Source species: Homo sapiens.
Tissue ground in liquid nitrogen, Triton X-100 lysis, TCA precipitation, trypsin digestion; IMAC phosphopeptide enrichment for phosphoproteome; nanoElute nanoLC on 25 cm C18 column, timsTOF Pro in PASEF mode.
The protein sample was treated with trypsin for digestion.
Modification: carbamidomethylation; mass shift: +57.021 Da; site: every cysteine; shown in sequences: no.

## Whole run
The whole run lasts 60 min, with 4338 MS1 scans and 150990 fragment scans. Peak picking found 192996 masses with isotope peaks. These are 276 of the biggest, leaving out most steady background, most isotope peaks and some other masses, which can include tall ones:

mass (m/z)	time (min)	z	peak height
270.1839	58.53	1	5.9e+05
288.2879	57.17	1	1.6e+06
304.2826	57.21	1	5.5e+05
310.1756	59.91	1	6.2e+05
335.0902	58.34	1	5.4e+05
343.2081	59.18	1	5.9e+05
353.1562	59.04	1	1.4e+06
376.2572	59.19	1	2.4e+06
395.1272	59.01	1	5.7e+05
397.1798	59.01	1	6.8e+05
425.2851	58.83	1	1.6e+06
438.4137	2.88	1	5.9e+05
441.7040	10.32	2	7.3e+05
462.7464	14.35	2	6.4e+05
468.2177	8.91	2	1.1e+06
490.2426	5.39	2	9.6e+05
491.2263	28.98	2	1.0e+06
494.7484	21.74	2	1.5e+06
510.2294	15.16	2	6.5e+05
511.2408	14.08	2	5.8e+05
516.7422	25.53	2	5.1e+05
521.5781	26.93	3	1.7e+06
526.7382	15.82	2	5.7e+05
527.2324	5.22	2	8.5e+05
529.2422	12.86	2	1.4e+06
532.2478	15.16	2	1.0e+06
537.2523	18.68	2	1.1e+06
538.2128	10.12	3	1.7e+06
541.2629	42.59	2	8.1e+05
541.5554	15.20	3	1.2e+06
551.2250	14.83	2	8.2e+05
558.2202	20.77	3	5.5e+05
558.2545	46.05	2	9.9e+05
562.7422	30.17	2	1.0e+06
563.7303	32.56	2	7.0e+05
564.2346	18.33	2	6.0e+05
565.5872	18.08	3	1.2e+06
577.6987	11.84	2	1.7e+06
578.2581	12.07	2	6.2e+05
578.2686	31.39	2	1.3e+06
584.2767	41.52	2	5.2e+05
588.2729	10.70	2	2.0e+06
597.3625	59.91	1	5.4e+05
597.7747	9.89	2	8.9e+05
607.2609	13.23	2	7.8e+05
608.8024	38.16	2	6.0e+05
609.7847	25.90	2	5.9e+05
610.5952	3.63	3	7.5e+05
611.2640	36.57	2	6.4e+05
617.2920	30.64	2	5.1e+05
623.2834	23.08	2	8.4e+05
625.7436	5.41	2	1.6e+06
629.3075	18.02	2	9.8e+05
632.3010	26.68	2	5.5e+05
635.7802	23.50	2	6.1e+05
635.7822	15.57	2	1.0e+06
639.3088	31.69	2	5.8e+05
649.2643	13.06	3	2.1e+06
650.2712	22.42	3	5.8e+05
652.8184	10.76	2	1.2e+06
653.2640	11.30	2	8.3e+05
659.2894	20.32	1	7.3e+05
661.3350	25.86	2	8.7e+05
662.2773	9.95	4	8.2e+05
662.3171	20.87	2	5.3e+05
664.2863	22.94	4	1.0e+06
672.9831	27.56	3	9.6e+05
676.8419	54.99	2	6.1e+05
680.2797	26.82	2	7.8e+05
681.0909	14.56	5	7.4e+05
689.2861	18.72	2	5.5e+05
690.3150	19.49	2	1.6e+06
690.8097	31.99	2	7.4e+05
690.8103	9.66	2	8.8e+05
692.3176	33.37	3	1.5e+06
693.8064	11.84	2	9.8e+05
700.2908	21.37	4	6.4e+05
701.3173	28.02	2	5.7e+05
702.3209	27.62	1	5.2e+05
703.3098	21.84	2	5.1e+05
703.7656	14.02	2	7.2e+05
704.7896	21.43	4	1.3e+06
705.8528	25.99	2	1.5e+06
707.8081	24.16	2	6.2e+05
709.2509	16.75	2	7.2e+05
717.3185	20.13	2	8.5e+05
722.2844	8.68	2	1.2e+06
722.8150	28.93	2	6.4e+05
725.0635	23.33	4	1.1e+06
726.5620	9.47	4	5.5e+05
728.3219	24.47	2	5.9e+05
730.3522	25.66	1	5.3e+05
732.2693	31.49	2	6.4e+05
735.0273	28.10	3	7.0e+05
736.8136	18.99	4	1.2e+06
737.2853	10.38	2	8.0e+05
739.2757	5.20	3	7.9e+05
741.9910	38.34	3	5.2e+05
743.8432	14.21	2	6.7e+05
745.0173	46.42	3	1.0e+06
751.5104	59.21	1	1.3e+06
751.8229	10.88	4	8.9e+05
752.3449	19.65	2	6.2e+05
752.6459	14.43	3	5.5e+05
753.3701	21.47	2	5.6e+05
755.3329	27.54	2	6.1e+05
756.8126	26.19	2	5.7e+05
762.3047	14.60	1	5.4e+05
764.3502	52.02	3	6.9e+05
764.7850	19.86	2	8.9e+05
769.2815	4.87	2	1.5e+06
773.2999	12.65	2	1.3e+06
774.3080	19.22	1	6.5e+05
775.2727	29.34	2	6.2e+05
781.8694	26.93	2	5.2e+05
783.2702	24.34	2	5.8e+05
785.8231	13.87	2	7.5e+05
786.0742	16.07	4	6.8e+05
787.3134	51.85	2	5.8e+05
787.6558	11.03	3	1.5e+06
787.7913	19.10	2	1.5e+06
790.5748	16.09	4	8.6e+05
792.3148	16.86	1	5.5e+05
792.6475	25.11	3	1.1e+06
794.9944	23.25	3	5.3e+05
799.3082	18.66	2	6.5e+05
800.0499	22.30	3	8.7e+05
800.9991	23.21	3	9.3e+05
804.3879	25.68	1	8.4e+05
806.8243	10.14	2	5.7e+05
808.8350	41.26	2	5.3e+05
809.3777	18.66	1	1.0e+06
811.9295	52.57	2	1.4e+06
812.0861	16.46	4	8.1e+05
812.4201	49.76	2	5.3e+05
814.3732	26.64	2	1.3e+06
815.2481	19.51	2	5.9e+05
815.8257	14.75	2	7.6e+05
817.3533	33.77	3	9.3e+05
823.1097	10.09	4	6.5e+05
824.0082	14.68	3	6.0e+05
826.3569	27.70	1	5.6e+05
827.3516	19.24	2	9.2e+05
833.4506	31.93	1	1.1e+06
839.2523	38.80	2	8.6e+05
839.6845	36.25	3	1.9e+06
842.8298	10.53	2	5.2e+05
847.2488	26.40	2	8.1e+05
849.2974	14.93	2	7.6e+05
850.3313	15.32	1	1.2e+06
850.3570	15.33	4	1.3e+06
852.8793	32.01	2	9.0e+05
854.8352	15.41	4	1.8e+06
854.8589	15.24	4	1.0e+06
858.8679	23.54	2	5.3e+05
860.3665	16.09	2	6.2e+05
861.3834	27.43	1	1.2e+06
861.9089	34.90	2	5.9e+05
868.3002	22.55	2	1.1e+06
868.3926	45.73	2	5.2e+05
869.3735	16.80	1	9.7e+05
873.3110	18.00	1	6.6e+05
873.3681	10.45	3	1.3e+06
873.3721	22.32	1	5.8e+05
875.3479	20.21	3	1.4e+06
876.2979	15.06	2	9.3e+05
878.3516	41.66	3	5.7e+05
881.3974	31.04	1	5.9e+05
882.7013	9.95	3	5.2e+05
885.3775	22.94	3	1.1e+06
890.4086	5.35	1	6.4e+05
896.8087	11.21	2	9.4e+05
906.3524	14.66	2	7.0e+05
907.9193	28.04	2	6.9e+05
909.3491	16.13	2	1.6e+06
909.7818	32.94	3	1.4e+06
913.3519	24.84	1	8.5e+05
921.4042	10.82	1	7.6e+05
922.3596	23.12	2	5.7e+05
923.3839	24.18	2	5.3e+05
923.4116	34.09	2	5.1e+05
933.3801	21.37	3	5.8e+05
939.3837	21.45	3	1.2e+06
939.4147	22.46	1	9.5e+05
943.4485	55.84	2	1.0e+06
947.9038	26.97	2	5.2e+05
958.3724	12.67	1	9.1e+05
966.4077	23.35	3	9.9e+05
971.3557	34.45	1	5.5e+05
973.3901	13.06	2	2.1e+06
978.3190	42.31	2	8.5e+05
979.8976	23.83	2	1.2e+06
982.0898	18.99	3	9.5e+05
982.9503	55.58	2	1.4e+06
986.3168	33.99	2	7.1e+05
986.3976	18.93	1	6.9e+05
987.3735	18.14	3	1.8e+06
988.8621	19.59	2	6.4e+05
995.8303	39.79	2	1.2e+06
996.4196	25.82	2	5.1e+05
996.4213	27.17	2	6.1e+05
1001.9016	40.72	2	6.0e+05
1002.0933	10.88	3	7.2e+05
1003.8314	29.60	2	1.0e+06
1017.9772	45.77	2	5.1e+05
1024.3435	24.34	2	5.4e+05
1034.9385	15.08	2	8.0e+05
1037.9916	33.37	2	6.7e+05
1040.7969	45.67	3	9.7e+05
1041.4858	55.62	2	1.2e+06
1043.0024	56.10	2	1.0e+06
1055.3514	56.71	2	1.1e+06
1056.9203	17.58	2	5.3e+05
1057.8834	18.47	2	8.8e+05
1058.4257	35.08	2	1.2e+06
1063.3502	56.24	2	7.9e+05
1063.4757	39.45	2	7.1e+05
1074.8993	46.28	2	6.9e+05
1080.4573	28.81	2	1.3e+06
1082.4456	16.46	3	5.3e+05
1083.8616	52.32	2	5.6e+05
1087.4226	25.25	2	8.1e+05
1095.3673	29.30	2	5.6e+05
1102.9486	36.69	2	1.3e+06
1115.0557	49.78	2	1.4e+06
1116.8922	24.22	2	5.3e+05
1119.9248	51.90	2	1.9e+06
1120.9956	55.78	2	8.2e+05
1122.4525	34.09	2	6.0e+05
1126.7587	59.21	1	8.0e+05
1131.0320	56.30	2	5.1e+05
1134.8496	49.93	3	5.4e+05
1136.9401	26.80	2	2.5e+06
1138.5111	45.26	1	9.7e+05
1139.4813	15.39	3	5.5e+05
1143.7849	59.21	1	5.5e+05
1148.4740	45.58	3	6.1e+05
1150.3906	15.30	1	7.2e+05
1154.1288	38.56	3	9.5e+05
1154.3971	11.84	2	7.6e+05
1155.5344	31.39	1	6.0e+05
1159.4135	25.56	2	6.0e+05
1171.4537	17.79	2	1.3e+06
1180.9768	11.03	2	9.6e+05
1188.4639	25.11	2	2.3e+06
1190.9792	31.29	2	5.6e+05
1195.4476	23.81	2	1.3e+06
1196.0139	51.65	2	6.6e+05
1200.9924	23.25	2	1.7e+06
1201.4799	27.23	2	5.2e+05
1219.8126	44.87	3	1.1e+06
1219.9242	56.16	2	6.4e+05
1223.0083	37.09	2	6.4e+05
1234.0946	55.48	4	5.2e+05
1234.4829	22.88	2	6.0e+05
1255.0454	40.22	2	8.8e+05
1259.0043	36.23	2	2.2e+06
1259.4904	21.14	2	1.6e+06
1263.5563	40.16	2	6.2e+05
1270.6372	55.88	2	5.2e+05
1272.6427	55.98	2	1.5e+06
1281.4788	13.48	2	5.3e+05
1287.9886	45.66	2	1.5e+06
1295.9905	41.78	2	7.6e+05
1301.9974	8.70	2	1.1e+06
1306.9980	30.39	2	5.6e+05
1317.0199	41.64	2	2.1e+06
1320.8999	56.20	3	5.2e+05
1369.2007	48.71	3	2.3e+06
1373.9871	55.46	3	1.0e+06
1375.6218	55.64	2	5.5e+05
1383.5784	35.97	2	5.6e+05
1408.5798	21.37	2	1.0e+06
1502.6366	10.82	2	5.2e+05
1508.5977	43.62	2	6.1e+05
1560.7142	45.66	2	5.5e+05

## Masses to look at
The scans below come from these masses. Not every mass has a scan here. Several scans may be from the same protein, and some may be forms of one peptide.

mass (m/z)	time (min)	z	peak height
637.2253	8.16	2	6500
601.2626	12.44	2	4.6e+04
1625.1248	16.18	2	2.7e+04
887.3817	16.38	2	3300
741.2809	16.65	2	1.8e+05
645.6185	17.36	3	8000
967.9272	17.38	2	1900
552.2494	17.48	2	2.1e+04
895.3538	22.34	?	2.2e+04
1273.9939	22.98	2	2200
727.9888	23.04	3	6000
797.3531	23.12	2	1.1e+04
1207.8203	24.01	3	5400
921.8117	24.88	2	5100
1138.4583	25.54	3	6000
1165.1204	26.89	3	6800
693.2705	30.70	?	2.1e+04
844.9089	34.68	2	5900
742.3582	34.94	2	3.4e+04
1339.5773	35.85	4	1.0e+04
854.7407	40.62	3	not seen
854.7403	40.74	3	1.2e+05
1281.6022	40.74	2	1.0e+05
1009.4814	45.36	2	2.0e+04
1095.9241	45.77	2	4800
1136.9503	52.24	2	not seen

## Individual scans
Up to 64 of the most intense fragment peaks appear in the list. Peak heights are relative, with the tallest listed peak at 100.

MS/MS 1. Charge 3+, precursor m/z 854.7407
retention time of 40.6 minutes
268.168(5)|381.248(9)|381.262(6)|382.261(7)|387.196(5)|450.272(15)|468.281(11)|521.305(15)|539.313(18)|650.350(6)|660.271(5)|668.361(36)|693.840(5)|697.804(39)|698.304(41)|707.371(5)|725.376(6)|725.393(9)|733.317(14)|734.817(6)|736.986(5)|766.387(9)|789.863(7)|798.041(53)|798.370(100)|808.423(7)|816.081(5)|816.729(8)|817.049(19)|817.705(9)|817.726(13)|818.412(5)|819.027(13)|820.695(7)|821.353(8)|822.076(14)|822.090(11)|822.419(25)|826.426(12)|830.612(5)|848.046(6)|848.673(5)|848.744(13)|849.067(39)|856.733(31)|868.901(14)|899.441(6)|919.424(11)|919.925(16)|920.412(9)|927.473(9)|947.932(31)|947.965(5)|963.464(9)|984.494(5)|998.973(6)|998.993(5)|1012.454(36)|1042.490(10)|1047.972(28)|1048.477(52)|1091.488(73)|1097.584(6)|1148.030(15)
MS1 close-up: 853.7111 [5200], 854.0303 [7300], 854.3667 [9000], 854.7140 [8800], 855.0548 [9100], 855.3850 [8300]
Ion assignments: {"y6(2+)": 387.20, "y12(2+)": 697.80, "y13(2+) +A": 733.32, "y14(2+) +L": 789.86, "y16(2+) +TG": 868.90, "y17(2+) +T": 919.42, "y18(2+) +G": 947.93, "y19(2+) +E": 1012.45, "y20(2+) +A": 1047.97, "y21(2+) +S": 1091.49, "y22(2+) +L": 1148.03, "y23(3+) +P": 798.04, "y24(3+) +G": 817.05, "b3 +LGP": 268.17, "b4 +L": 381.25, "b5 +S": 468.28, "b6 +A": 539.31, "b7 +E": 668.36, "b8 +G": 725.38, "b9 +T": 826.43, "b10 +T": 927.47, "b11 +G": 984.49, "b12 +L": 1097.58, "y19-98(2+)": 963.46, "y20-98(2+)": 998.99, "y21-98(2+)": 1042.49, "b5-18": 450.27, "b6-18": 521.31, "b7-18": 650.35, "b8-18": 707.37, "b9-18": 808.42, "precursor-98(3+)": 822.09, "precursor-18(3+)": 848.74, "precursor-17(3+)": 849.07, "y12(2+) isotope": 698.30, "y23(3+) isotope": 798.37, "precursor-98(3+) isotope": 822.42, "y17(2+) isotope": 919.93, "y20(2+) isotope": 1048.48}
Hits:
1) LGPLSAEGTTGLAPAGQTS[Phospho]EESRPR [0.45]
2) LGPLSAEGTTGLAPAGQTSEES[Phospho]RPR [0.35]
3) LGPLSAEGTTGLAPAGQT[Phospho]SEESRPR [0.15]
Protein: Tenascin-X (TNXB, P22105) (or a close relative)

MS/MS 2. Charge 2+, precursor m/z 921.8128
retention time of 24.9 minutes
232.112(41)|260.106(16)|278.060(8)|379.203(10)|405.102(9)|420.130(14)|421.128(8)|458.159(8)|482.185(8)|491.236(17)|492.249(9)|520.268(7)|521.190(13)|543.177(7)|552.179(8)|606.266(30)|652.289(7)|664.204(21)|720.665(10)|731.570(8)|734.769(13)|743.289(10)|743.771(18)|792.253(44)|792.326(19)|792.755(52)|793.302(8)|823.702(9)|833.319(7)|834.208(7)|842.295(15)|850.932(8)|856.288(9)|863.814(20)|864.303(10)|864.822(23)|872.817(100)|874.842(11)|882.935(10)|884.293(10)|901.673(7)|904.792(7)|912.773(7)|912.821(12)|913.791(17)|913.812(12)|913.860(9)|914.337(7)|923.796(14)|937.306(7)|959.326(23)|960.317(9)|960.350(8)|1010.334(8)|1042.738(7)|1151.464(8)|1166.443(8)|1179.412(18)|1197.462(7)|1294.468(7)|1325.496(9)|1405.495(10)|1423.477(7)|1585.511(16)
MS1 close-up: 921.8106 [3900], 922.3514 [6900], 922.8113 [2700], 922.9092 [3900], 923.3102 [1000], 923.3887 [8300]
Ion assignments: {"y4": 491.24, "y5 +D": 606.27, "y7 +GE": 792.33, "y8 +S[Phospho]": 959.33, "y10 +GY": 1179.41, "y12 +ED": 1423.48, "y13(2+) +C": 792.25, "b2 +CV": 260.11, "b3 +C": 420.13, "b5 +ED": 664.20, "b7 +GY": 884.29, "y12-98": 1325.50, "b9-98": 1010.33, "a2": 232.11, "a7": 856.29, "precursor-98(2+)": 872.82, "y13(2+) isotope": 792.76}
Hits:
1) CVCEDGYS[Phospho]GEDCGVR [0.99]
Protein: Tenascin-X (TNXB, P22105)

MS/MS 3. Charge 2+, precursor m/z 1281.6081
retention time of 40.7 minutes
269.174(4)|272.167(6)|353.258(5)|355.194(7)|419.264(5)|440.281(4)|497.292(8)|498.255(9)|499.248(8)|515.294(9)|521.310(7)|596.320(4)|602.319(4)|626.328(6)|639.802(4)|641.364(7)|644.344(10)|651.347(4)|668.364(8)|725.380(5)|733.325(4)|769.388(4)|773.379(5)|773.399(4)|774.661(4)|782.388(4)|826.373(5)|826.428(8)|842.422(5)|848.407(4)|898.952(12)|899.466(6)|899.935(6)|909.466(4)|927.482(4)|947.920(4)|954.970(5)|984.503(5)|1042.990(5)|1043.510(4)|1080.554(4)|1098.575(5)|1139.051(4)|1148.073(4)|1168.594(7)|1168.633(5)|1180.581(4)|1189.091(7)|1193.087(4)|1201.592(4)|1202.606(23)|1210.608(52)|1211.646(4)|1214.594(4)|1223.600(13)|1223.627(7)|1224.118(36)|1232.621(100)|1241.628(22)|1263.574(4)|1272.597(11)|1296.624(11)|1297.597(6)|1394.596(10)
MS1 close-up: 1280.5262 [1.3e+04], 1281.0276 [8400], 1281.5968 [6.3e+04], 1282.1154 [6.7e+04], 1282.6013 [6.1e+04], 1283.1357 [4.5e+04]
Ion assignments: {"y2 +PR": 272.17, "y5 +ESR": 644.34, "y6 +E": 773.40, "y12": 1394.60, "y13(2+) +A": 733.33, "y18(2+)": 947.92, "b7": 668.36, "b8 +G": 725.38, "b9 +T": 826.43, "b10 +T": 927.48, "b11 +G": 984.50, "b13 +LA": 1168.63, "y4-18": 497.29, "y5-18": 626.33, "y7-98": 842.42, "y12-98": 1296.62, "y15-98(2+)": 769.39, "y18-98(2+)": 898.95, "y22-18(2+)": 1139.05, "b6-18": 521.31, "b10-18": 909.47, "precursor-98(2+)": 1232.62, "precursor-18(2+)": 1272.60, "internal GPLS": 355.19, "internal PLSAE": 498.26}
Hits:
1) LGPLSAEGTTGLAPAGQTS[Phospho]EESRPR [0.55]
2) LGPLSAEGTTGLAPAGQT[Phospho]SEESRPR [0.20]
3) LGPLSAEGTTGLAPAGQTSEES[Phospho]RPR [0.15]
Protein: Tenascin-X (TNXB, P22105) (or a close relative)

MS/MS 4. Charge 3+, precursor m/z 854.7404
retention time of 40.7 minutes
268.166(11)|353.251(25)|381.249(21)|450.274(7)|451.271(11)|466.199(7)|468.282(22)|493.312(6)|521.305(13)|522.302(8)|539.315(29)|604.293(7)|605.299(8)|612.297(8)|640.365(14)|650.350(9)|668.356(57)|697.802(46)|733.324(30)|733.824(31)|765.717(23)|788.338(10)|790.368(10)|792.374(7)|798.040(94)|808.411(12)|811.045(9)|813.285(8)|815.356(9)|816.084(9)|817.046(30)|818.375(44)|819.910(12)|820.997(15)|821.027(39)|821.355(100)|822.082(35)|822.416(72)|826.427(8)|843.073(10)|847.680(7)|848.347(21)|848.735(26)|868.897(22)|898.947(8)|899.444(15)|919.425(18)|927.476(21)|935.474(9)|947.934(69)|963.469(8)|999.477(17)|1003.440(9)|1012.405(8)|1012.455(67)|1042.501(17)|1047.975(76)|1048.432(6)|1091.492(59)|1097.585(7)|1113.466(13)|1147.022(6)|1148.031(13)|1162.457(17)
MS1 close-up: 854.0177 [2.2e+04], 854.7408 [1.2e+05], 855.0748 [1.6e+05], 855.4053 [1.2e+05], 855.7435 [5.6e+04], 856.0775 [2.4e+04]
Ion assignments: {"y12(2+)": 697.80, "y13(2+) +A": 733.32, "y15(2+) +GL": 818.38, "y16(2+) +T": 868.90, "y17(2+) +T": 919.43, "y18(2+) +G": 947.93, "y19(2+) +E": 1012.46, "y20(2+) +A": 1047.98, "y21(2+) +S": 1091.49, "y22(2+) +L": 1148.03, "y23(3+) +P": 798.04, "y24(3+) +G": 817.05, "b3 +LGP": 268.17, "b4 +L": 381.25, "b5 +S": 468.28, "b6 +A": 539.32, "b7 +E": 668.36, "b9 +GT": 826.43, "b10 +T": 927.48, "b12 +GL": 1097.59, "y16-98(2+)": 819.91, "y18-98(2+)": 898.95, "y19-98(2+)": 963.47, "y19-18(2+)": 1003.44, "y21-98(2+)": 1042.50, "b5-18": 450.27, "b6-18": 521.31, "b7-18": 650.35, "b9-18": 808.41, "a4": 353.25, "a7": 640.37, "precursor-98(3+)": 822.08, "precursor-18(3+)": 848.74, "y13(2+) isotope": 733.82, "precursor-98(3+) isotope": 822.42, "y18-98(2+) isotope": 899.44}
Hits:
1) LGPLSAEGTTGLAPAGQTSEES[Phospho]RPR [0.40]
2) LGPLSAEGTTGLAPAGQTS[Phospho]EESRPR [0.35]
3) LGPLSAEGTTGLAPAGQT[Phospho]SEESRPR [0.15]
Protein: Tenascin-X (TNXB, P22105) (or a close relative)

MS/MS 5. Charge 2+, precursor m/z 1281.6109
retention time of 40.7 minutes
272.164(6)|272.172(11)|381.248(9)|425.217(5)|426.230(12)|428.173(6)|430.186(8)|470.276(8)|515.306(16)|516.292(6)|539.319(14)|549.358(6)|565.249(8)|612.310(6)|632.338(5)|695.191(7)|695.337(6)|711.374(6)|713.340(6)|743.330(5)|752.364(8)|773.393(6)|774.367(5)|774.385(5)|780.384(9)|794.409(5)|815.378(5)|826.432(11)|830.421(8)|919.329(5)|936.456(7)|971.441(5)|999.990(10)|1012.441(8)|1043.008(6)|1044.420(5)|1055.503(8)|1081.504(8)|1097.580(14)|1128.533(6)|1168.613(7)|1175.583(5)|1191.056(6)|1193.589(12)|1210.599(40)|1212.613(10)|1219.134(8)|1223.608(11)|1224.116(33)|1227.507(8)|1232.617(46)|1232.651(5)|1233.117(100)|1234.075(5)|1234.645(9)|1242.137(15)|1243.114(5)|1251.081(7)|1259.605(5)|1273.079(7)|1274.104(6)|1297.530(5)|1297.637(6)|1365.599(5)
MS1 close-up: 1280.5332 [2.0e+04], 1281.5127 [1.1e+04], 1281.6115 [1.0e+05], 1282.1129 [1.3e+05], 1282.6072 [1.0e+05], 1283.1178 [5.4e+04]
Ion assignments: {"y2 +PR": 272.17, "y4 +SR": 515.31, "y6 +EE": 773.39, "y11": 1297.53, "y19(2+)": 1012.44, "b4": 381.25, "b6 +SA": 539.32, "b9 +EGT": 826.43, "b12 +TGL": 1097.58, "b13 +A": 1168.61, "y10-98": 1128.53, "precursor-98(2+)": 1232.62, "precursor-17(2+)": 1273.08, "precursor-98(2+) isotope": 1233.12}
Hits:
1) LGPLSAEGTTGLAPAGQTS[Phospho]EESRPR [0.70]
2) LGPLSAEGTTGLAPAGQT[Phospho]SEESRPR [0.15]
Protein: Tenascin-X (TNXB, P22105) (or a close relative)

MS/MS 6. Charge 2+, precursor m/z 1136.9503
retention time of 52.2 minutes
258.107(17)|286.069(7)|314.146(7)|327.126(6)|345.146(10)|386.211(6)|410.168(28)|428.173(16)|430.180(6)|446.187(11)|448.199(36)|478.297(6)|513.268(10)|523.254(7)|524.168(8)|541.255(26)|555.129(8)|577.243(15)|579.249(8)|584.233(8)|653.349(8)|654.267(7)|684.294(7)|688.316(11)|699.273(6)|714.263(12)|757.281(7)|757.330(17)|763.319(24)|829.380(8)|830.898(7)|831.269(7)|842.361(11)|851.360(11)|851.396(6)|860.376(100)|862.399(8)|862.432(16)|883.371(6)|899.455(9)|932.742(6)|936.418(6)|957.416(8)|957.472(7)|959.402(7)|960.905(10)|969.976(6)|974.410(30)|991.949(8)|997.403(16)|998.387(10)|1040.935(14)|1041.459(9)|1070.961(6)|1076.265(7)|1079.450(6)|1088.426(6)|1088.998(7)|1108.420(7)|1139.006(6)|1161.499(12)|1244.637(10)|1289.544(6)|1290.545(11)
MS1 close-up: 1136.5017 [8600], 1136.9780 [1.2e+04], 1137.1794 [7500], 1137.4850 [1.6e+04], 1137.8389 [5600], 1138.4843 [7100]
Ion assignments: {"y4": 448.20, "y5 +E": 577.24, "y6 +W": 763.32, "y7 +P": 860.38, "y8 +N": 974.41, "y10 +EW": 1289.54, "b2 +EQ": 258.11, "b3 +S": 345.15, "b4 +T": 446.19, "b6 +LE": 688.32, "y7-18": 842.36, "y16-98(2+)": 959.40, "b3-18": 327.13, "b4-18": 428.17, "b5-18": 541.26, "b7-98": 757.33, "internal ES[Phospho]EE": 555.13}
Hits:
1) EQSTLES[Phospho]EEWNPWEGDEK [0.98]
Protein: Ribitol-5-phosphate xylosyltransferase 1 (RXYLT1, Q9Y2B1)

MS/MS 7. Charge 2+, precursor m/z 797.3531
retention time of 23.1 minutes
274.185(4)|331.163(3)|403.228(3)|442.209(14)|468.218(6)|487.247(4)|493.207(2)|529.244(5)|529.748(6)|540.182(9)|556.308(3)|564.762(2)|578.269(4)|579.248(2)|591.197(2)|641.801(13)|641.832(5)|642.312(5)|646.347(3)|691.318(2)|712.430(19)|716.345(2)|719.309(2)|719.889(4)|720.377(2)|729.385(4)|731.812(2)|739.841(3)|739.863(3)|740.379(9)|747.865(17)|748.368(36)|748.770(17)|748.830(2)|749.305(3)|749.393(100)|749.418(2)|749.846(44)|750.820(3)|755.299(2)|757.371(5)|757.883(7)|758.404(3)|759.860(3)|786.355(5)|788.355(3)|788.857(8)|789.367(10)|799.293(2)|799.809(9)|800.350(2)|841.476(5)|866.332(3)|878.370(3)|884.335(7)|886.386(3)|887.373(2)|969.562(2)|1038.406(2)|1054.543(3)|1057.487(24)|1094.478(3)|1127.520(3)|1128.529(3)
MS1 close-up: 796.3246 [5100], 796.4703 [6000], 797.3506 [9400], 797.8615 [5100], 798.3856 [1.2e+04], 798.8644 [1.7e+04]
Ion assignments: {"y6": 556.31, "y7 +C": 716.35, "y10 +PQL": 1054.54, "y13(2+) +SS[Phospho]E": 719.31, "b4": 540.18, "b7 +PQL": 878.37, "b8 +C": 1038.41, "b4-98": 442.21, "precursor-98(2+)": 748.37, "precursor-18(2+)": 788.36, "precursor-17(2+)": 788.86}
Hits:
1) RSS[Phospho]EPQLCPGSAPK [0.55]
2) RS[Phospho]SEPQLCPGSAPK [0.35]
Protein: SH2 domain-containing protein 3C (SH2D3C, Q8N5H7)

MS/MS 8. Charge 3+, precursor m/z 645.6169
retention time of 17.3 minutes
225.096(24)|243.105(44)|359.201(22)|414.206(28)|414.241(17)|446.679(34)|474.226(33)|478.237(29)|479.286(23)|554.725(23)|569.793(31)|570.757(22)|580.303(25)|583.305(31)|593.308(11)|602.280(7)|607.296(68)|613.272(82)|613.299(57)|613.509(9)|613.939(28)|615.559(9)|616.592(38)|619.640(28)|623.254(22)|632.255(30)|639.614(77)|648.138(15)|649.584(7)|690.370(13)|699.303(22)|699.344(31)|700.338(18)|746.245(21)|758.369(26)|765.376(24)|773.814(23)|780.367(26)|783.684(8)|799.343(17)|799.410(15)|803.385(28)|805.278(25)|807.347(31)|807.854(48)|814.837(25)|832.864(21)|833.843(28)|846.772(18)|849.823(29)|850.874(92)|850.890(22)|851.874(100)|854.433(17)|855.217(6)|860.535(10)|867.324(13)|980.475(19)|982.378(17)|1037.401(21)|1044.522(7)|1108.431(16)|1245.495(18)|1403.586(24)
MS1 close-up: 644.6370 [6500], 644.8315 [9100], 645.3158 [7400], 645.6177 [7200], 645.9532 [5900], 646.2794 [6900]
Ion assignments: {"y3 +SPR": 359.20, "y4 +D": 474.23, "y5 +Q": 602.28, "y6 +P": 699.34, "y9 +GNS[Phospho]": 1037.40, "y10 +A": 1108.43, "y10(2+)": 554.73, "y11 +H": 1245.50, "y11(2+)": 623.25, "y13 +SA": 1403.59, "y15(2+) +PL": 807.35, "y16(2+) +S": 850.87, "y17(3+) +H": 613.27, "b7": 690.37, "b8(2+) +H": 414.21, "b10(2+) +AG": 478.24, "y15-98(2+)": 758.37, "precursor-18(3+)": 639.61, "y15(2+) isotope": 807.85}
Hits:
1) PHSPLSAHAGNS[Phospho]PQDSPR [0.99]
Protein: Microtubule-associated serine/threonine-protein kinase 4 (MAST4, O15021)

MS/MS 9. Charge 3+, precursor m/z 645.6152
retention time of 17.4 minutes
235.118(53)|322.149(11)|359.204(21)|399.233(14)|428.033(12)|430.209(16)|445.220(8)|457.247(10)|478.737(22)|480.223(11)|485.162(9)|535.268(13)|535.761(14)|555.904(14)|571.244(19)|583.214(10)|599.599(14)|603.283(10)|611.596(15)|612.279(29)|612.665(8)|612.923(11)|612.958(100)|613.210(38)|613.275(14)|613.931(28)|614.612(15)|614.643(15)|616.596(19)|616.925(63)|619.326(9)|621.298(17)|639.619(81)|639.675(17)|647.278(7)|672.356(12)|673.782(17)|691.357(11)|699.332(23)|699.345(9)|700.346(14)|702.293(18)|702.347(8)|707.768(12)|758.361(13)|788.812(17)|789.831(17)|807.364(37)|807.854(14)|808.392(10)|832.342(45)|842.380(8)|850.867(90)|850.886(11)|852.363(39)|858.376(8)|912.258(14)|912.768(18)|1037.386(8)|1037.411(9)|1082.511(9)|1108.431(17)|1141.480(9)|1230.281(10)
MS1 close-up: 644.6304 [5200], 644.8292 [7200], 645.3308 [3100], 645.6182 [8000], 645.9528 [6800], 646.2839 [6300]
The same precursor as scan 8 and at about the same time. Recurring here: that scan's y3, y6, y9, y10, y15(2+), y16(2+) and y17(3+).
Ion assignments: {"y3 +SPR": 359.20, "y6 +PQD": 699.35, "y9 +GNS[Phospho]": 1037.41, "y10 +A": 1108.43, "y13(2+) +SAH": 702.29, "y15(2+) +PL": 807.36, "y16(2+) +S": 850.87, "y17(3+) +H": 613.28, "b2 +PH": 235.12, "b3 +S": 322.15, "b6 +PLS": 619.33, "b11(2+)": 535.27, "b16(2+)": 832.34, "y15-98(2+)": 758.36, "b7-18": 672.36, "precursor-98(3+)": 612.96, "precursor-18(3+)": 639.62}
Hits:
1) PHSPLSAHAGNS[Phospho]PQDSPR [0.99]
Protein: Microtubule-associated serine/threonine-protein kinase 4 (MAST4, O15021)

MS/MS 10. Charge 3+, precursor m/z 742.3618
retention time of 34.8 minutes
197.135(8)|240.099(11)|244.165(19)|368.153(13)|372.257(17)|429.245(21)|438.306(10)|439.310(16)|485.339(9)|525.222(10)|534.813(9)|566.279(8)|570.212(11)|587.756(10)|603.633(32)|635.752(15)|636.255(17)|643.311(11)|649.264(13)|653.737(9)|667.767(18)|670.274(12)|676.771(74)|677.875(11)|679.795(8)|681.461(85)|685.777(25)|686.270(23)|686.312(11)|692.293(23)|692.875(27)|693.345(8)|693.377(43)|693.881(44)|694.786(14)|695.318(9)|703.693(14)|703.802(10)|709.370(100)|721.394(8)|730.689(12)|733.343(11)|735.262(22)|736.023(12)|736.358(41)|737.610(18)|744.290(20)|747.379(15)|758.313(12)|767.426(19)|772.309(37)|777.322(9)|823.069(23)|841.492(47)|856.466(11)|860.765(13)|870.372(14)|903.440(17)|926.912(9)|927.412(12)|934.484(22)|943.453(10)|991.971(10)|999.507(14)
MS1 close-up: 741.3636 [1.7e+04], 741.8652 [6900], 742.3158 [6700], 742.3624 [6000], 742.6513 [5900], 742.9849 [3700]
Ion assignments: {"y2 +PK": 244.17, "y3 +K": 372.26, "y4 +L": 485.34, "y6 +PV": 681.46, "y7 +C": 841.49, "y9(2+) +NL": 534.81, "b10(2+)": 635.75, "b11(2+) +L": 692.29, "b12(2+) +C": 772.31, "b14(2+) +PV": 870.37, "b15(2+) +L": 926.91, "y17-98(2+)": 999.51, "b6-98": 686.31, "b8-98": 943.45, "b9-17(2+)": 570.21, "b11-98(2+)": 643.31, "precursor-98(3+)": 709.37, "precursor-18(3+)": 736.02, "precursor-17(3+)": 736.36, "internal PVLK": 438.31, "b10(2+) isotope": 636.26, "b15(2+) isotope": 927.41}
Hits:
1) KMS[Phospho]LEDKEDNLCPVLKPK picked at isotope +1 [0.99]
Protein: Microtubule-associated serine/threonine-protein kinase 4 (MAST4, O15021)

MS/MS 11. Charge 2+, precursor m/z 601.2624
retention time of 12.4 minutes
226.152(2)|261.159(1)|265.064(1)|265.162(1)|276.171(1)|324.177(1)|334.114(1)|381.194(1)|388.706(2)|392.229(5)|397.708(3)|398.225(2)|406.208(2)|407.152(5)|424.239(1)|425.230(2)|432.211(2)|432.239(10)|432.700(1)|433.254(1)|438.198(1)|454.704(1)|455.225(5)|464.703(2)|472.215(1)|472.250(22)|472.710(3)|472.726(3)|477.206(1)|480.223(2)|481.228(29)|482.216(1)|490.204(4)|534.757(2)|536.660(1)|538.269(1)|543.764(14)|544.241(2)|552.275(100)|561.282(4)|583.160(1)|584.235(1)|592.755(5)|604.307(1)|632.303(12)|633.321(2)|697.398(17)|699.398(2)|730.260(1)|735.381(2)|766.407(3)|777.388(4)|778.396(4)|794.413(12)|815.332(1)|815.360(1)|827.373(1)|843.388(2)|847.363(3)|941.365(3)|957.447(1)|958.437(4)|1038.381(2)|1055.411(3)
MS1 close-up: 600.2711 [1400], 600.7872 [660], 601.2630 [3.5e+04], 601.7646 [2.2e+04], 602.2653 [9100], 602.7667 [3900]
Ion assignments: {"y2 +NK": 261.16, "y4 +PN": 472.25, "y6 +PK": 697.40, "y7(2+) +S[Phospho]": 432.70, "y8(2+) +P": 481.23, "b8": 941.37, "b9 +N": 1055.41, "y4-17": 455.23, "y7-98": 766.41, "y7-17": 847.36, "y8-98(2+)": 432.24, "y8-18(2+)": 472.22, "y8-17(2+)": 472.71, "b4-98": 407.15, "b6-98": 632.30, "b8-98": 843.39, "b9-98": 957.45, "b9-17": 1038.38, "precursor-98(2+)": 552.28, "precursor-17(2+)": 592.76, "internal PS[Phospho]PK": 490.20}
Hits:
1) [Gln->pyro-Glu]-QEPS[Phospho]PKPNNK [0.99]
Protein: Cleavage and polyadenylation specificity factor subunit 7 (CPSF7, Q8N684)

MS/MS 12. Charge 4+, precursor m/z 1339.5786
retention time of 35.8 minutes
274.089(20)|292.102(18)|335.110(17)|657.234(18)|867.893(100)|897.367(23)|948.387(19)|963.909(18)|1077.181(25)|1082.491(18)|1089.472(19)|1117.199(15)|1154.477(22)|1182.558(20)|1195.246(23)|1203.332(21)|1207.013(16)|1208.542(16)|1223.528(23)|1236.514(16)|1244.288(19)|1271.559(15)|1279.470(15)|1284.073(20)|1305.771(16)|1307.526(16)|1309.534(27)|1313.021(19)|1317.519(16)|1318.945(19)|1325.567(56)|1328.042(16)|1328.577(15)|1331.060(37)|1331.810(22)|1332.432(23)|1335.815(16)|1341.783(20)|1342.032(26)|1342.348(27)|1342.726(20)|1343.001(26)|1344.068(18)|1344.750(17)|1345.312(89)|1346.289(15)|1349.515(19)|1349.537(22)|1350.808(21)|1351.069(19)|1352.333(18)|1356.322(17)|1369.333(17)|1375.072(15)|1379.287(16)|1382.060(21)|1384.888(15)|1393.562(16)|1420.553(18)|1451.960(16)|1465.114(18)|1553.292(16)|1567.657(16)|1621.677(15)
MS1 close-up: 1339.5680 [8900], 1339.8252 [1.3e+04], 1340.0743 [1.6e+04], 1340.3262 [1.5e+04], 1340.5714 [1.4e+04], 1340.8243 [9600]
Ion assignments: -
Hits: unassigned

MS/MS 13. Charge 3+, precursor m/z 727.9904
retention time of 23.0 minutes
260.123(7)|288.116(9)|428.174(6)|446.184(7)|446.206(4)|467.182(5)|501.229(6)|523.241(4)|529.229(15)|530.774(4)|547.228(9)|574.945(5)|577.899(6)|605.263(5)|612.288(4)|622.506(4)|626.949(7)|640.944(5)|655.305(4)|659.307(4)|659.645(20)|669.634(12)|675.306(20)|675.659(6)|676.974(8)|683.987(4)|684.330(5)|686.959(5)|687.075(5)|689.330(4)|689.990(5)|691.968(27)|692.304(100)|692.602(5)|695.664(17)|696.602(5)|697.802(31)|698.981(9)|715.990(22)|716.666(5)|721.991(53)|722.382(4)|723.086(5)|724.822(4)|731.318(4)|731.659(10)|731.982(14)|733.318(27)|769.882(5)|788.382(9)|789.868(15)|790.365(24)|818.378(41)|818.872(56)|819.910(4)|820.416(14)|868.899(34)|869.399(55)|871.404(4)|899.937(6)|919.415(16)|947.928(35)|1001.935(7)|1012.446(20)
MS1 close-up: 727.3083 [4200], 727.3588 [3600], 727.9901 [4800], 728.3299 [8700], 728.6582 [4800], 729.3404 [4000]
Ion assignments: {"y12(2+)": 697.80, "y13(2+) +A": 733.32, "y14(2+) +L": 789.87, "y15(2+) +G": 818.38, "y16(2+) +T": 868.90, "y17(2+) +T": 919.42, "y18(2+) +G": 947.93, "y19(2+) +E": 1012.45, "y20(3+) +A": 698.98, "b3 +SAE": 288.12, "b5 +GT": 446.18, "b6 +T": 547.23, "b9 +GLA": 788.38, "y13-98(2+)": 684.33, "y16-98(2+)": 819.91, "b5-18": 428.17, "b6-18": 529.23, "a3": 260.12, "precursor-18(3+)": 721.99, "y14(2+) isotope": 790.37, "y15(2+) isotope": 818.87, "y16(2+) isotope": 869.40}
Hits:
1) SAEGTTGLAPAGQTSEES[Phospho]RPR [0.40]
2) SAEGTTGLAPAGQTS[Phospho]EESRPR [0.35]
3) SAEGTTGLAPAGQT[Phospho]SEESRPR [0.15]
Protein: Tenascin-X (TNXB, P22105) (or a close relative)

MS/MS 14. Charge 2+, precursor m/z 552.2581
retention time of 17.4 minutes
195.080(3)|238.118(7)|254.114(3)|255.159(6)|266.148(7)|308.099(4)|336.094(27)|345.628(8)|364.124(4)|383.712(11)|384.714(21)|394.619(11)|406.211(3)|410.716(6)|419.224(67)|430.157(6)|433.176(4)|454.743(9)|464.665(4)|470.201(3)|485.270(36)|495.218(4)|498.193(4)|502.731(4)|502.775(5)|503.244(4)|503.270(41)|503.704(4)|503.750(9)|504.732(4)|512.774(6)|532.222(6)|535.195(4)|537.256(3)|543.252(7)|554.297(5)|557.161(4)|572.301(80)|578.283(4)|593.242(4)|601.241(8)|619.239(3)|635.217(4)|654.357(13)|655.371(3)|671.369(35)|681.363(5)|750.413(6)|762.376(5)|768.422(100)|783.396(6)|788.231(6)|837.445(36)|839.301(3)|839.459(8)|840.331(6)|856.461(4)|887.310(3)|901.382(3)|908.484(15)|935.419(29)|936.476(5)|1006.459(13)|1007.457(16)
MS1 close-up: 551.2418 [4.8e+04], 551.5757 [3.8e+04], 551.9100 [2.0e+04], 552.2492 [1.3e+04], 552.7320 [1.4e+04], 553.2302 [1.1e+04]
Ion assignments: {"y5": 485.27, "y6 +S": 572.30, "y7 +V": 671.37, "y8 +P": 768.42, "y8(2+)": 384.71, "y9 +S[Phospho]": 935.42, "y10 +A": 1006.46, "b3 +PAS[Phospho]": 336.09, "y6-18": 554.30, "y8-18": 750.41, "y9-98": 837.45, "y9-98(2+)": 419.22, "y10-98": 908.48, "y10-98(2+)": 454.74, "y10-17(2+)": 495.22, "b3-98": 238.12, "b6-18": 601.24, "b9-98": 762.38, "a3": 308.10, "precursor-98(2+)": 503.27, "precursor-18(2+)": 543.25, "internal S[Phospho]PV": 364.12, "y10 isotope": 1007.46}
Hits:
1) PAS[Phospho]PVSPSGPK [0.99]
Protein: SH2 domain-containing protein 3C (SH2D3C, Q8N5H7)

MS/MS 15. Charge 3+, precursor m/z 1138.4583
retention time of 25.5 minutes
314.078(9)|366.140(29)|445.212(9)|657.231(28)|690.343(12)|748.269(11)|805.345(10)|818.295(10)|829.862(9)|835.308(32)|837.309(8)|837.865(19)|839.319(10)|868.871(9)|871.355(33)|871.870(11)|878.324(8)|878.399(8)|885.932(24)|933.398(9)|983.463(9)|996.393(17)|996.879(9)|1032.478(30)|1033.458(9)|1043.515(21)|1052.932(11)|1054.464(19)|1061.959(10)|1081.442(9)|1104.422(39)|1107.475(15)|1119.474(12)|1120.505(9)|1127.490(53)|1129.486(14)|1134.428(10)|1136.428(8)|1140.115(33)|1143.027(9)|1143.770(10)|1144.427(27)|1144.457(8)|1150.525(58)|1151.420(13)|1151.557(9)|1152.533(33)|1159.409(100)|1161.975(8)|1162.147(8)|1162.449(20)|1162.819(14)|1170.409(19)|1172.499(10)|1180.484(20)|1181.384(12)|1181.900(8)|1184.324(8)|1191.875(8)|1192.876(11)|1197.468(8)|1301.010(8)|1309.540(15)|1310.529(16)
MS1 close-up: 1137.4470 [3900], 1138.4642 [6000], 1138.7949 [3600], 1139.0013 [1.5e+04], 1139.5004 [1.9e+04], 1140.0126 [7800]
Ion assignments: {"y7": 690.34, "y13": 1309.54, "y17(2+)": 868.87, "y18(2+) +E": 933.40, "y20(2+) +EQ": 1061.96, "b9": 748.27, "b10 +S": 835.31, "b13 +PTE": 1162.45, "y20-18(2+)": 1052.93, "b13-18": 1144.43}
Hits:
1) EGGGDSSASSPTEEEQEQGEIGACSDEGTAQEGK [0.60]
Protein: MARCKS-related protein (MARCKSL1, P49006), if the peptide is right

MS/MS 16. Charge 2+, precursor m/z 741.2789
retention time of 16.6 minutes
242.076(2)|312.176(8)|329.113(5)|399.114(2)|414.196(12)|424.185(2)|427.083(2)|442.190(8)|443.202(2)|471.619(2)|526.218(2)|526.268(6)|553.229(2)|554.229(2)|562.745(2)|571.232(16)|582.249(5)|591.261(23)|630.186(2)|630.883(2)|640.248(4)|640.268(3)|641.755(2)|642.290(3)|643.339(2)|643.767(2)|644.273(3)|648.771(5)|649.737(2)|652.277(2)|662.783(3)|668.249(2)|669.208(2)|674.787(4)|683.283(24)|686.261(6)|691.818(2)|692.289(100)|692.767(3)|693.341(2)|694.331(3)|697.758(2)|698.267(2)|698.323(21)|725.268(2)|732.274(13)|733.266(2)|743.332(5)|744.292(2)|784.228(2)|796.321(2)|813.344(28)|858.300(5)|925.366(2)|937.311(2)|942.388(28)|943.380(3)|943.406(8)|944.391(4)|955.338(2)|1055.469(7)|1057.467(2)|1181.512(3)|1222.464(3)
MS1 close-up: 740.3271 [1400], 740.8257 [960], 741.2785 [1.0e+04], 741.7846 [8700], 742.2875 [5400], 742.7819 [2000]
Ion assignments: {"y2 +HR": 312.18, "y4 +DV": 526.27, "y6 +GD": 698.32, "y7 +D": 813.34, "y8 +E": 942.39, "y9 +L": 1055.47, "y10 +S[Phospho]": 1222.46, "y11(2+) +G": 640.25, "y12(2+) +D": 697.76, "b4": 427.08, "b6 +LE": 669.21, "b7 +D": 784.23, "y7-17": 796.32, "y8-17": 925.37, "y10-98(2+)": 562.75, "y11-98": 1181.51, "y11-98(2+)": 591.26, "y12-98(2+)": 648.77, "b3-18": 242.08, "b5-98": 442.19, "b6-98": 571.23, "b7-98": 686.26, "b9-98": 858.30, "precursor-98(2+)": 692.29, "precursor-18(2+)": 732.27}
Hits:
1) SDGS[Phospho]LEDGDDVHR [0.99]
Protein: Serine incorporator 1 (SERINC1, Q9NRX5)

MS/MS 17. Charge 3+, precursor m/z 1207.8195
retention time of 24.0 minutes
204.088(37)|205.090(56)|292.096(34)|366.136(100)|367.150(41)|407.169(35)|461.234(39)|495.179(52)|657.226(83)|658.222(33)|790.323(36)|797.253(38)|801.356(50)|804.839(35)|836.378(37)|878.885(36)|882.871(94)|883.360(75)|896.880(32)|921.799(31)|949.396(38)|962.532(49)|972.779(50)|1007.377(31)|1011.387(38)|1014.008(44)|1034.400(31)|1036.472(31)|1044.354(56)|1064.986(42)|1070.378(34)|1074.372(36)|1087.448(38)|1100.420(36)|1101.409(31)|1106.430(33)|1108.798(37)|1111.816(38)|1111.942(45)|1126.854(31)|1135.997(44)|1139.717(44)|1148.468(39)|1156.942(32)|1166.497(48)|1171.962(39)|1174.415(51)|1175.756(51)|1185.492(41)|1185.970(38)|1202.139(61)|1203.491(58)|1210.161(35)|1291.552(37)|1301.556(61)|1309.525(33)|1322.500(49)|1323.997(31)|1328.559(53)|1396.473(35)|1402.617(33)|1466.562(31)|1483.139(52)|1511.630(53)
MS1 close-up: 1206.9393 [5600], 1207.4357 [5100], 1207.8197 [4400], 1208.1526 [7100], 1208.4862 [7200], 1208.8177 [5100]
Ion assignments: {"y4": 461.23, "y13": 1309.53, "y16(2+) +GEI": 804.84, "b19(2+)": 1007.38, "b21(2+) +GE": 1100.42, "b22(2+) +I": 1156.94, "b28(2+)": 1466.56, "precursor-17(3+)": 1202.14}
Hits:
1) KEGGGDSSASS[Phospho]PTEEEQEQGEIGACSDEGTAQEGK [0.25]
2) KEGGGDSS[Phospho]ASSPTEEEQEQGEIGACSDEGTAQEGK [0.10]
3) KEGGGDSSAS[Phospho]SPTEEEQEQGEIGACSDEGTAQEGK [0.10]
4) KEGGGDS[Phospho]SASSPTEEEQEQGEIGACSDEGTAQEGK [0.10]
Protein: MARCKS-related protein (MARCKSL1, P49006), if the peptide is right

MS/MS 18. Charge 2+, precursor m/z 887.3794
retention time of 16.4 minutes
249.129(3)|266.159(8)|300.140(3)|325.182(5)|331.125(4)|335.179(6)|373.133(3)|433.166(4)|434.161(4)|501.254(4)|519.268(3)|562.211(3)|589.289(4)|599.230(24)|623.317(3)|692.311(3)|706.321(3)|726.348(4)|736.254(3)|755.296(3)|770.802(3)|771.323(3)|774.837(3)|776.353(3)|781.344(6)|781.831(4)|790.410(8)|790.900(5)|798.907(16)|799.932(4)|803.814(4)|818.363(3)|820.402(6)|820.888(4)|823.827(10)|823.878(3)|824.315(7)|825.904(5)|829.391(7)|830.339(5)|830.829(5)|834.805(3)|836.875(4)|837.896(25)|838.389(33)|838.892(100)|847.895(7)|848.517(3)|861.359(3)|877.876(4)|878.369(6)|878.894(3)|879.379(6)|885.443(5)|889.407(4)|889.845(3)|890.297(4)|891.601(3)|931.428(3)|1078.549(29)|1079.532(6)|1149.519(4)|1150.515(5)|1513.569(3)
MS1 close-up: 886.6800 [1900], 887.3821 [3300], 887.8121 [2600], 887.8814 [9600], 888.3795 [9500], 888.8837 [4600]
Ion assignments: {"y6": 692.31, "y7 +K": 820.40, "y10 +AEE": 1149.52, "y14(2+)": 830.34, "b7": 824.32, "y8-18": 931.43, "y13-18(2+)": 770.80, "y14-98(2+)": 781.34, "b3-18": 325.18, "b7-98": 726.35, "precursor-98(2+)": 837.90, "precursor-18(2+)": 877.88, "precursor-17(2+)": 878.37, "y10 isotope": 1150.52}
Hits:
1) ITQNS[Phospho]AEEKEDSVDK picked at isotope +1 [0.75]
2) IT[Phospho]QNSAEEKEDSVDK picked at isotope +1 [0.15]
Protein: Microtubule-associated serine/threonine-protein kinase 4 (MAST4, O15021)

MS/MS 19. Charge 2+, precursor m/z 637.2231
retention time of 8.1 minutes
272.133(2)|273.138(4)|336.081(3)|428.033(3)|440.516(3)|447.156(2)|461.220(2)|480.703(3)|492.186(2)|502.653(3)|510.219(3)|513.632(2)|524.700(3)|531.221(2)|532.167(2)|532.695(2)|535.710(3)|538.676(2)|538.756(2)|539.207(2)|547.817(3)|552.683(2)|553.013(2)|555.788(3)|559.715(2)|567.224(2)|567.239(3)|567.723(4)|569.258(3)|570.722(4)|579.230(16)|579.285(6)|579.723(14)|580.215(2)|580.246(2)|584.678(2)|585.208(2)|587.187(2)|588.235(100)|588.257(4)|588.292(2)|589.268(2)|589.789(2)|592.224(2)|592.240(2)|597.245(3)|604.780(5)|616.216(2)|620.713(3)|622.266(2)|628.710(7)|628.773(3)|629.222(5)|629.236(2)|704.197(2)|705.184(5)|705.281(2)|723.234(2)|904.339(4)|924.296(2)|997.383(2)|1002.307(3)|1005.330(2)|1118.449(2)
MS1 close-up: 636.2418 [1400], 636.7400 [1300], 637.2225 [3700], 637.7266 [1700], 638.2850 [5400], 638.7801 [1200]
Ion assignments: -
Hits: no reliable match

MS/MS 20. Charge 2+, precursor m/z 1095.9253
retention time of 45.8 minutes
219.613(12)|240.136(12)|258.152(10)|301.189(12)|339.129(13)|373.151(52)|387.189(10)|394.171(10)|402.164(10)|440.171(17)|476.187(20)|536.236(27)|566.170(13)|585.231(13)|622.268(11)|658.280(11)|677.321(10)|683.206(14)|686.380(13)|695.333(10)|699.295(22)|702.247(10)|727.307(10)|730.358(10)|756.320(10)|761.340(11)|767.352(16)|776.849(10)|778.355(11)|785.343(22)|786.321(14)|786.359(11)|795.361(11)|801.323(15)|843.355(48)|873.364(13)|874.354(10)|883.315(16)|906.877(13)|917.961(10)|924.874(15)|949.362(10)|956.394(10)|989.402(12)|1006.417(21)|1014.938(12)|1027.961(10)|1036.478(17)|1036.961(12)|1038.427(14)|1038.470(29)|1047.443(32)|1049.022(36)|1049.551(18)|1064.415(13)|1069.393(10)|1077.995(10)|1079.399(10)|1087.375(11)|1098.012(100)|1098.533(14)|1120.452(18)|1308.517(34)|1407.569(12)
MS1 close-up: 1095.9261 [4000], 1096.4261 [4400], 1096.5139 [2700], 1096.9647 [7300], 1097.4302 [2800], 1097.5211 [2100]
Ion assignments: {"y4": 536.24, "y5 +Y": 699.30, "y6 +S": 786.32, "y7 +G": 843.36, "y8 +Y": 1006.42, "y9 +N": 1120.45, "y11 +GM": 1308.52, "y12 +V": 1407.57, "b6": 683.21, "b8 +TV": 883.32, "y3-18": 387.19, "y8-17": 989.40, "b4-98": 373.15, "b6-98": 585.23, "b8-98": 785.34}
Hits:
1) M[Oxidation]VGS[Phospho]PDTVGMNYGSYMEEK [0.99]
Protein: Transcriptional regulator ERG (ERG, P11308)

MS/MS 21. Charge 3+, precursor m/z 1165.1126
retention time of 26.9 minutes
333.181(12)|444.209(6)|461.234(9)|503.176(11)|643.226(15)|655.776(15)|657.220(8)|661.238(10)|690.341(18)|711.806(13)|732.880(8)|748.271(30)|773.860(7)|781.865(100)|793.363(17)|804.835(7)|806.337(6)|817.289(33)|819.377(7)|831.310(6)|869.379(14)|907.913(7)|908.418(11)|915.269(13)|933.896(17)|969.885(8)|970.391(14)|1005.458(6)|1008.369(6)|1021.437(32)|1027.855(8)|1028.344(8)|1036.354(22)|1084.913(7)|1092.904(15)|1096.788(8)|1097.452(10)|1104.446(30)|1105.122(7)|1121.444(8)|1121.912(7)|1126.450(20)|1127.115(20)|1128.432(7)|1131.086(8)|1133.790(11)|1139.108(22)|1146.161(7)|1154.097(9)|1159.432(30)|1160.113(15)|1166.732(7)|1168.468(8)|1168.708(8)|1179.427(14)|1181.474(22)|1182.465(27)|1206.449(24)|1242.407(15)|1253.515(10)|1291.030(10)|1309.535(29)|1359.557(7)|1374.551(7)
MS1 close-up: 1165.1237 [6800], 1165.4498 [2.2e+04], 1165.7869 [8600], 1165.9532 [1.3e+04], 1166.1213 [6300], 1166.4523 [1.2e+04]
Ion assignments: {"y3 +EGK": 333.18, "y4 +Q": 461.23, "y7 +GTA": 690.34, "y8 +E": 819.38, "y10 +SD": 1021.44, "y11 +C": 1181.47, "y13 +GA": 1309.54, "y14(2+) +I": 711.81, "y16(2+) +GE": 804.84, "y21(2+)": 1126.45, "b6": 503.18, "b8 +SA": 661.24, "b9 +S": 748.27, "b10 +S[Phospho]": 915.27, "b13 +PTE": 1242.41, "y4-17": 444.21, "y22-17(2+)": 1182.47, "b8-18": 643.23, "b10-98": 817.29, "precursor-17(3+)": 1159.43}
Hits:
1) EGGGDSSASS[Phospho]PTEEEQEQGEIGACSDEGTAQEGK [0.80]
Protein: MARCKS-related protein (MARCKSL1, P49006), if the peptide is right

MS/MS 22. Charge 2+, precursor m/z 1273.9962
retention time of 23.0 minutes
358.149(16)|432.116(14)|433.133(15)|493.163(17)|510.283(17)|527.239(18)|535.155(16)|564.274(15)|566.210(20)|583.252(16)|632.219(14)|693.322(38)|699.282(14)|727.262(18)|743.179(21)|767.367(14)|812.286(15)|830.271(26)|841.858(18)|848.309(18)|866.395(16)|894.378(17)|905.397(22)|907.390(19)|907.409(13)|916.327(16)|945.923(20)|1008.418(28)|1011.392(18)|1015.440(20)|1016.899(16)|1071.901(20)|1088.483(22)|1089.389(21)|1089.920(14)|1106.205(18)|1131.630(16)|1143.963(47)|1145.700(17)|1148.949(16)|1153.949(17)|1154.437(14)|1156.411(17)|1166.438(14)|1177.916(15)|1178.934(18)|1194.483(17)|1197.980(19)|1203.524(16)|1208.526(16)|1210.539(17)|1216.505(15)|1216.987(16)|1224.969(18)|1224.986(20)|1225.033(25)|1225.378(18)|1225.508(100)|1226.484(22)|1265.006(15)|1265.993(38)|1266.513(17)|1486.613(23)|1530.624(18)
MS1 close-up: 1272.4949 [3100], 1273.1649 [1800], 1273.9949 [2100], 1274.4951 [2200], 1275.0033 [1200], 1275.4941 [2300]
Ion assignments: {"y5": 564.27, "y6 +E": 693.32, "y8 +PD": 905.40, "y13": 1486.61, "y20(2+)": 1143.96, "b4": 535.16, "b5 +P": 632.22, "y10-18": 1088.48, "y15-18(2+)": 841.86, "b7-17": 830.27, "b20-18(2+)": 1156.41, "precursor-98(2+)": 1225.03, "precursor-18(2+)": 1265.01}
Hits:
1) MECNPSQVN[Deamidated]GS[Phospho]RNSPDECSVAK [0.45]
2) MECNPSQVNGSRNS[Phospho]PDECSVAK picked at isotope +1 [0.10]
3) MECNPSQVNGS[Phospho]RN[Deamidated]SPDECSVAK [0.05]
4) MECNPSQ[Deamidated]VNGS[Phospho]RNSPDECSVAK [0.05]
Protein: Transcriptional regulator ERG (ERG, P11308), if the peptide is right

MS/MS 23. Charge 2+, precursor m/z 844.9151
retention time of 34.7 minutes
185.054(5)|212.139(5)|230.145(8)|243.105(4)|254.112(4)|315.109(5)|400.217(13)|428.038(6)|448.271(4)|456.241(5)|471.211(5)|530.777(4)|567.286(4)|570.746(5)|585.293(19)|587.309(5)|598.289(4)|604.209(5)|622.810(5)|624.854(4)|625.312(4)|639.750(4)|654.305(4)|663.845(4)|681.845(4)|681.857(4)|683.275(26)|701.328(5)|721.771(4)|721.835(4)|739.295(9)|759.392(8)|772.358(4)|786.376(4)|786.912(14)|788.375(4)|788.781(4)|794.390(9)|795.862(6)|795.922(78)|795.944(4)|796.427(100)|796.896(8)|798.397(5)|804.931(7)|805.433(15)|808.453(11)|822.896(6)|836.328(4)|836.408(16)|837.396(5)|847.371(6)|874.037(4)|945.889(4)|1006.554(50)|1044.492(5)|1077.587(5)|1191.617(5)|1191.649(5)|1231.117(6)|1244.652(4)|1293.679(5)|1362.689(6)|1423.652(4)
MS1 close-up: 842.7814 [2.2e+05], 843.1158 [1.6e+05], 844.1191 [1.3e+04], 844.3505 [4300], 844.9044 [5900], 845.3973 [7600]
Ion assignments: {"y4": 448.27, "y7 +FNV": 808.45, "y9 +PT": 1006.55, "y10 +A": 1077.59, "y12 +GG": 1191.65, "y15(2+) +KS[Phospho]T": 794.39, "b7": 683.28, "y12-18(2+)": 587.31, "y14-17(2+)": 721.84, "b2-18": 212.14, "b4-98": 400.22, "b7-98": 585.29, "b13-98(2+)": 622.81, "b14-18": 1423.65, "precursor-98(2+)": 795.92, "precursor-17(2+)": 836.41, "precursor-98(2+) isotope": 796.43}
Hits:
1) TKS[Phospho]TGGAPTFNVTVTK [0.50]
2) TKST[Phospho]GGAPTFNVTVTK [0.30]
3) T[Phospho]KSTGGAPTFNVTVTK [0.20]
Protein: Profilin-1 (PFN1, P07737)

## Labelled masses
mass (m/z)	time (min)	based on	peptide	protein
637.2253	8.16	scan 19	unknown	-
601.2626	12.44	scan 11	[Gln->pyro-Glu]-QEPS[Phospho]PKPNNK	CPSF7
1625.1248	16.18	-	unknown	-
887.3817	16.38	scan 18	ITQNS[Phospho]AEEKEDSVDK picked at isotope +1 (site uncertain)	MAST4
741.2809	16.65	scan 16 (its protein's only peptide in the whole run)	SDGS[Phospho]LEDGDDVHR	SERINC1 (rests on one peptide)
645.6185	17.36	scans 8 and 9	PHSPLSAHAGNS[Phospho]PQDSPR	MAST4
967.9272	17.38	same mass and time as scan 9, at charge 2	PHSPLSAHAGNS[Phospho]PQDSPR	MAST4
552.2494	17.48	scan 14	PAS[Phospho]PVSPSGPK	SH2D3C
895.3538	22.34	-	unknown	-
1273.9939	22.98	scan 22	MECNPSQVN[Deamidated]GS[Phospho]RNSPDECSVAK (only a guess)	ERG, if the peptide is right
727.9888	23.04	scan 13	SAEGTTGLAPAGQTSEES[Phospho]RPR (site uncertain)	TNXB (or a close relative)
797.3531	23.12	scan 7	RSS[Phospho]EPQLCPGSAPK (site uncertain)	SH2D3C
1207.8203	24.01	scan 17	KEGGGDSSASS[Phospho]PTEEEQEQGEIGACSDEGTAQEGK (only a guess)	MARCKSL1, if the peptide is right
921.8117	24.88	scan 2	CVCEDGYS[Phospho]GEDCGVR	TNXB
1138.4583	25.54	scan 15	EGGGDSSASSPTEEEQEQGEIGACSDEGTAQEGK (uncertain)	MARCKSL1, if the peptide is right
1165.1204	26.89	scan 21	EGGGDSSASS[Phospho]PTEEEQEQGEIGACSDEGTAQEGK (uncertain)	MARCKSL1, if the peptide is right
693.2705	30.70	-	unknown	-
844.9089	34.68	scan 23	TKS[Phospho]TGGAPTFNVTVTK (site uncertain)	PFN1
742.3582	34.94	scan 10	KMS[Phospho]LEDKEDNLCPVLKPK picked at isotope +1	MAST4
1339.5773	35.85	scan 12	unknown	-
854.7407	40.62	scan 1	LGPLSAEGTTGLAPAGQTS[Phospho]EESRPR (site uncertain)	TNXB (or a close relative)
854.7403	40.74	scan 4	LGPLSAEGTTGLAPAGQTSEES[Phospho]RPR (site uncertain)	TNXB (or a close relative)
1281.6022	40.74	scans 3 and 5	LGPLSAEGTTGLAPAGQTS[Phospho]EESRPR (site uncertain)	TNXB (or a close relative)
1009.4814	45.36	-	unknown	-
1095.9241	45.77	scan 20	M[Oxidation]VGS[Phospho]PDTVGMNYGSYMEEK	ERG
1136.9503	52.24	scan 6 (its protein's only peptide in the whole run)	EQSTLES[Phospho]EEWNPWEGDEK	RXYLT1 (rests on one peptide)

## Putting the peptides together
- Scans 1, 2, 3, 4, 5 and 13: 3 peptides of Tenascin-X (TNXB, P22105). These scans cover residues 574-588 and 3633-3657 of its 4244 residues. 2 of the peptides could also come from a close relative.
- Scans 7 and 14: 2 peptides of SH2 domain-containing protein 3C (SH2D3C, Q8N5H7). These scans cover residues 341-351 and 445-458 of its 860 residues.
- Scans 8, 9, 10 and 18: 3 peptides of Microtubule-associated serine/threonine-protein kinase 4 (MAST4, O15021). These scans cover residues 246-263, 918-932 and 1692-1709 of its 2623 residues.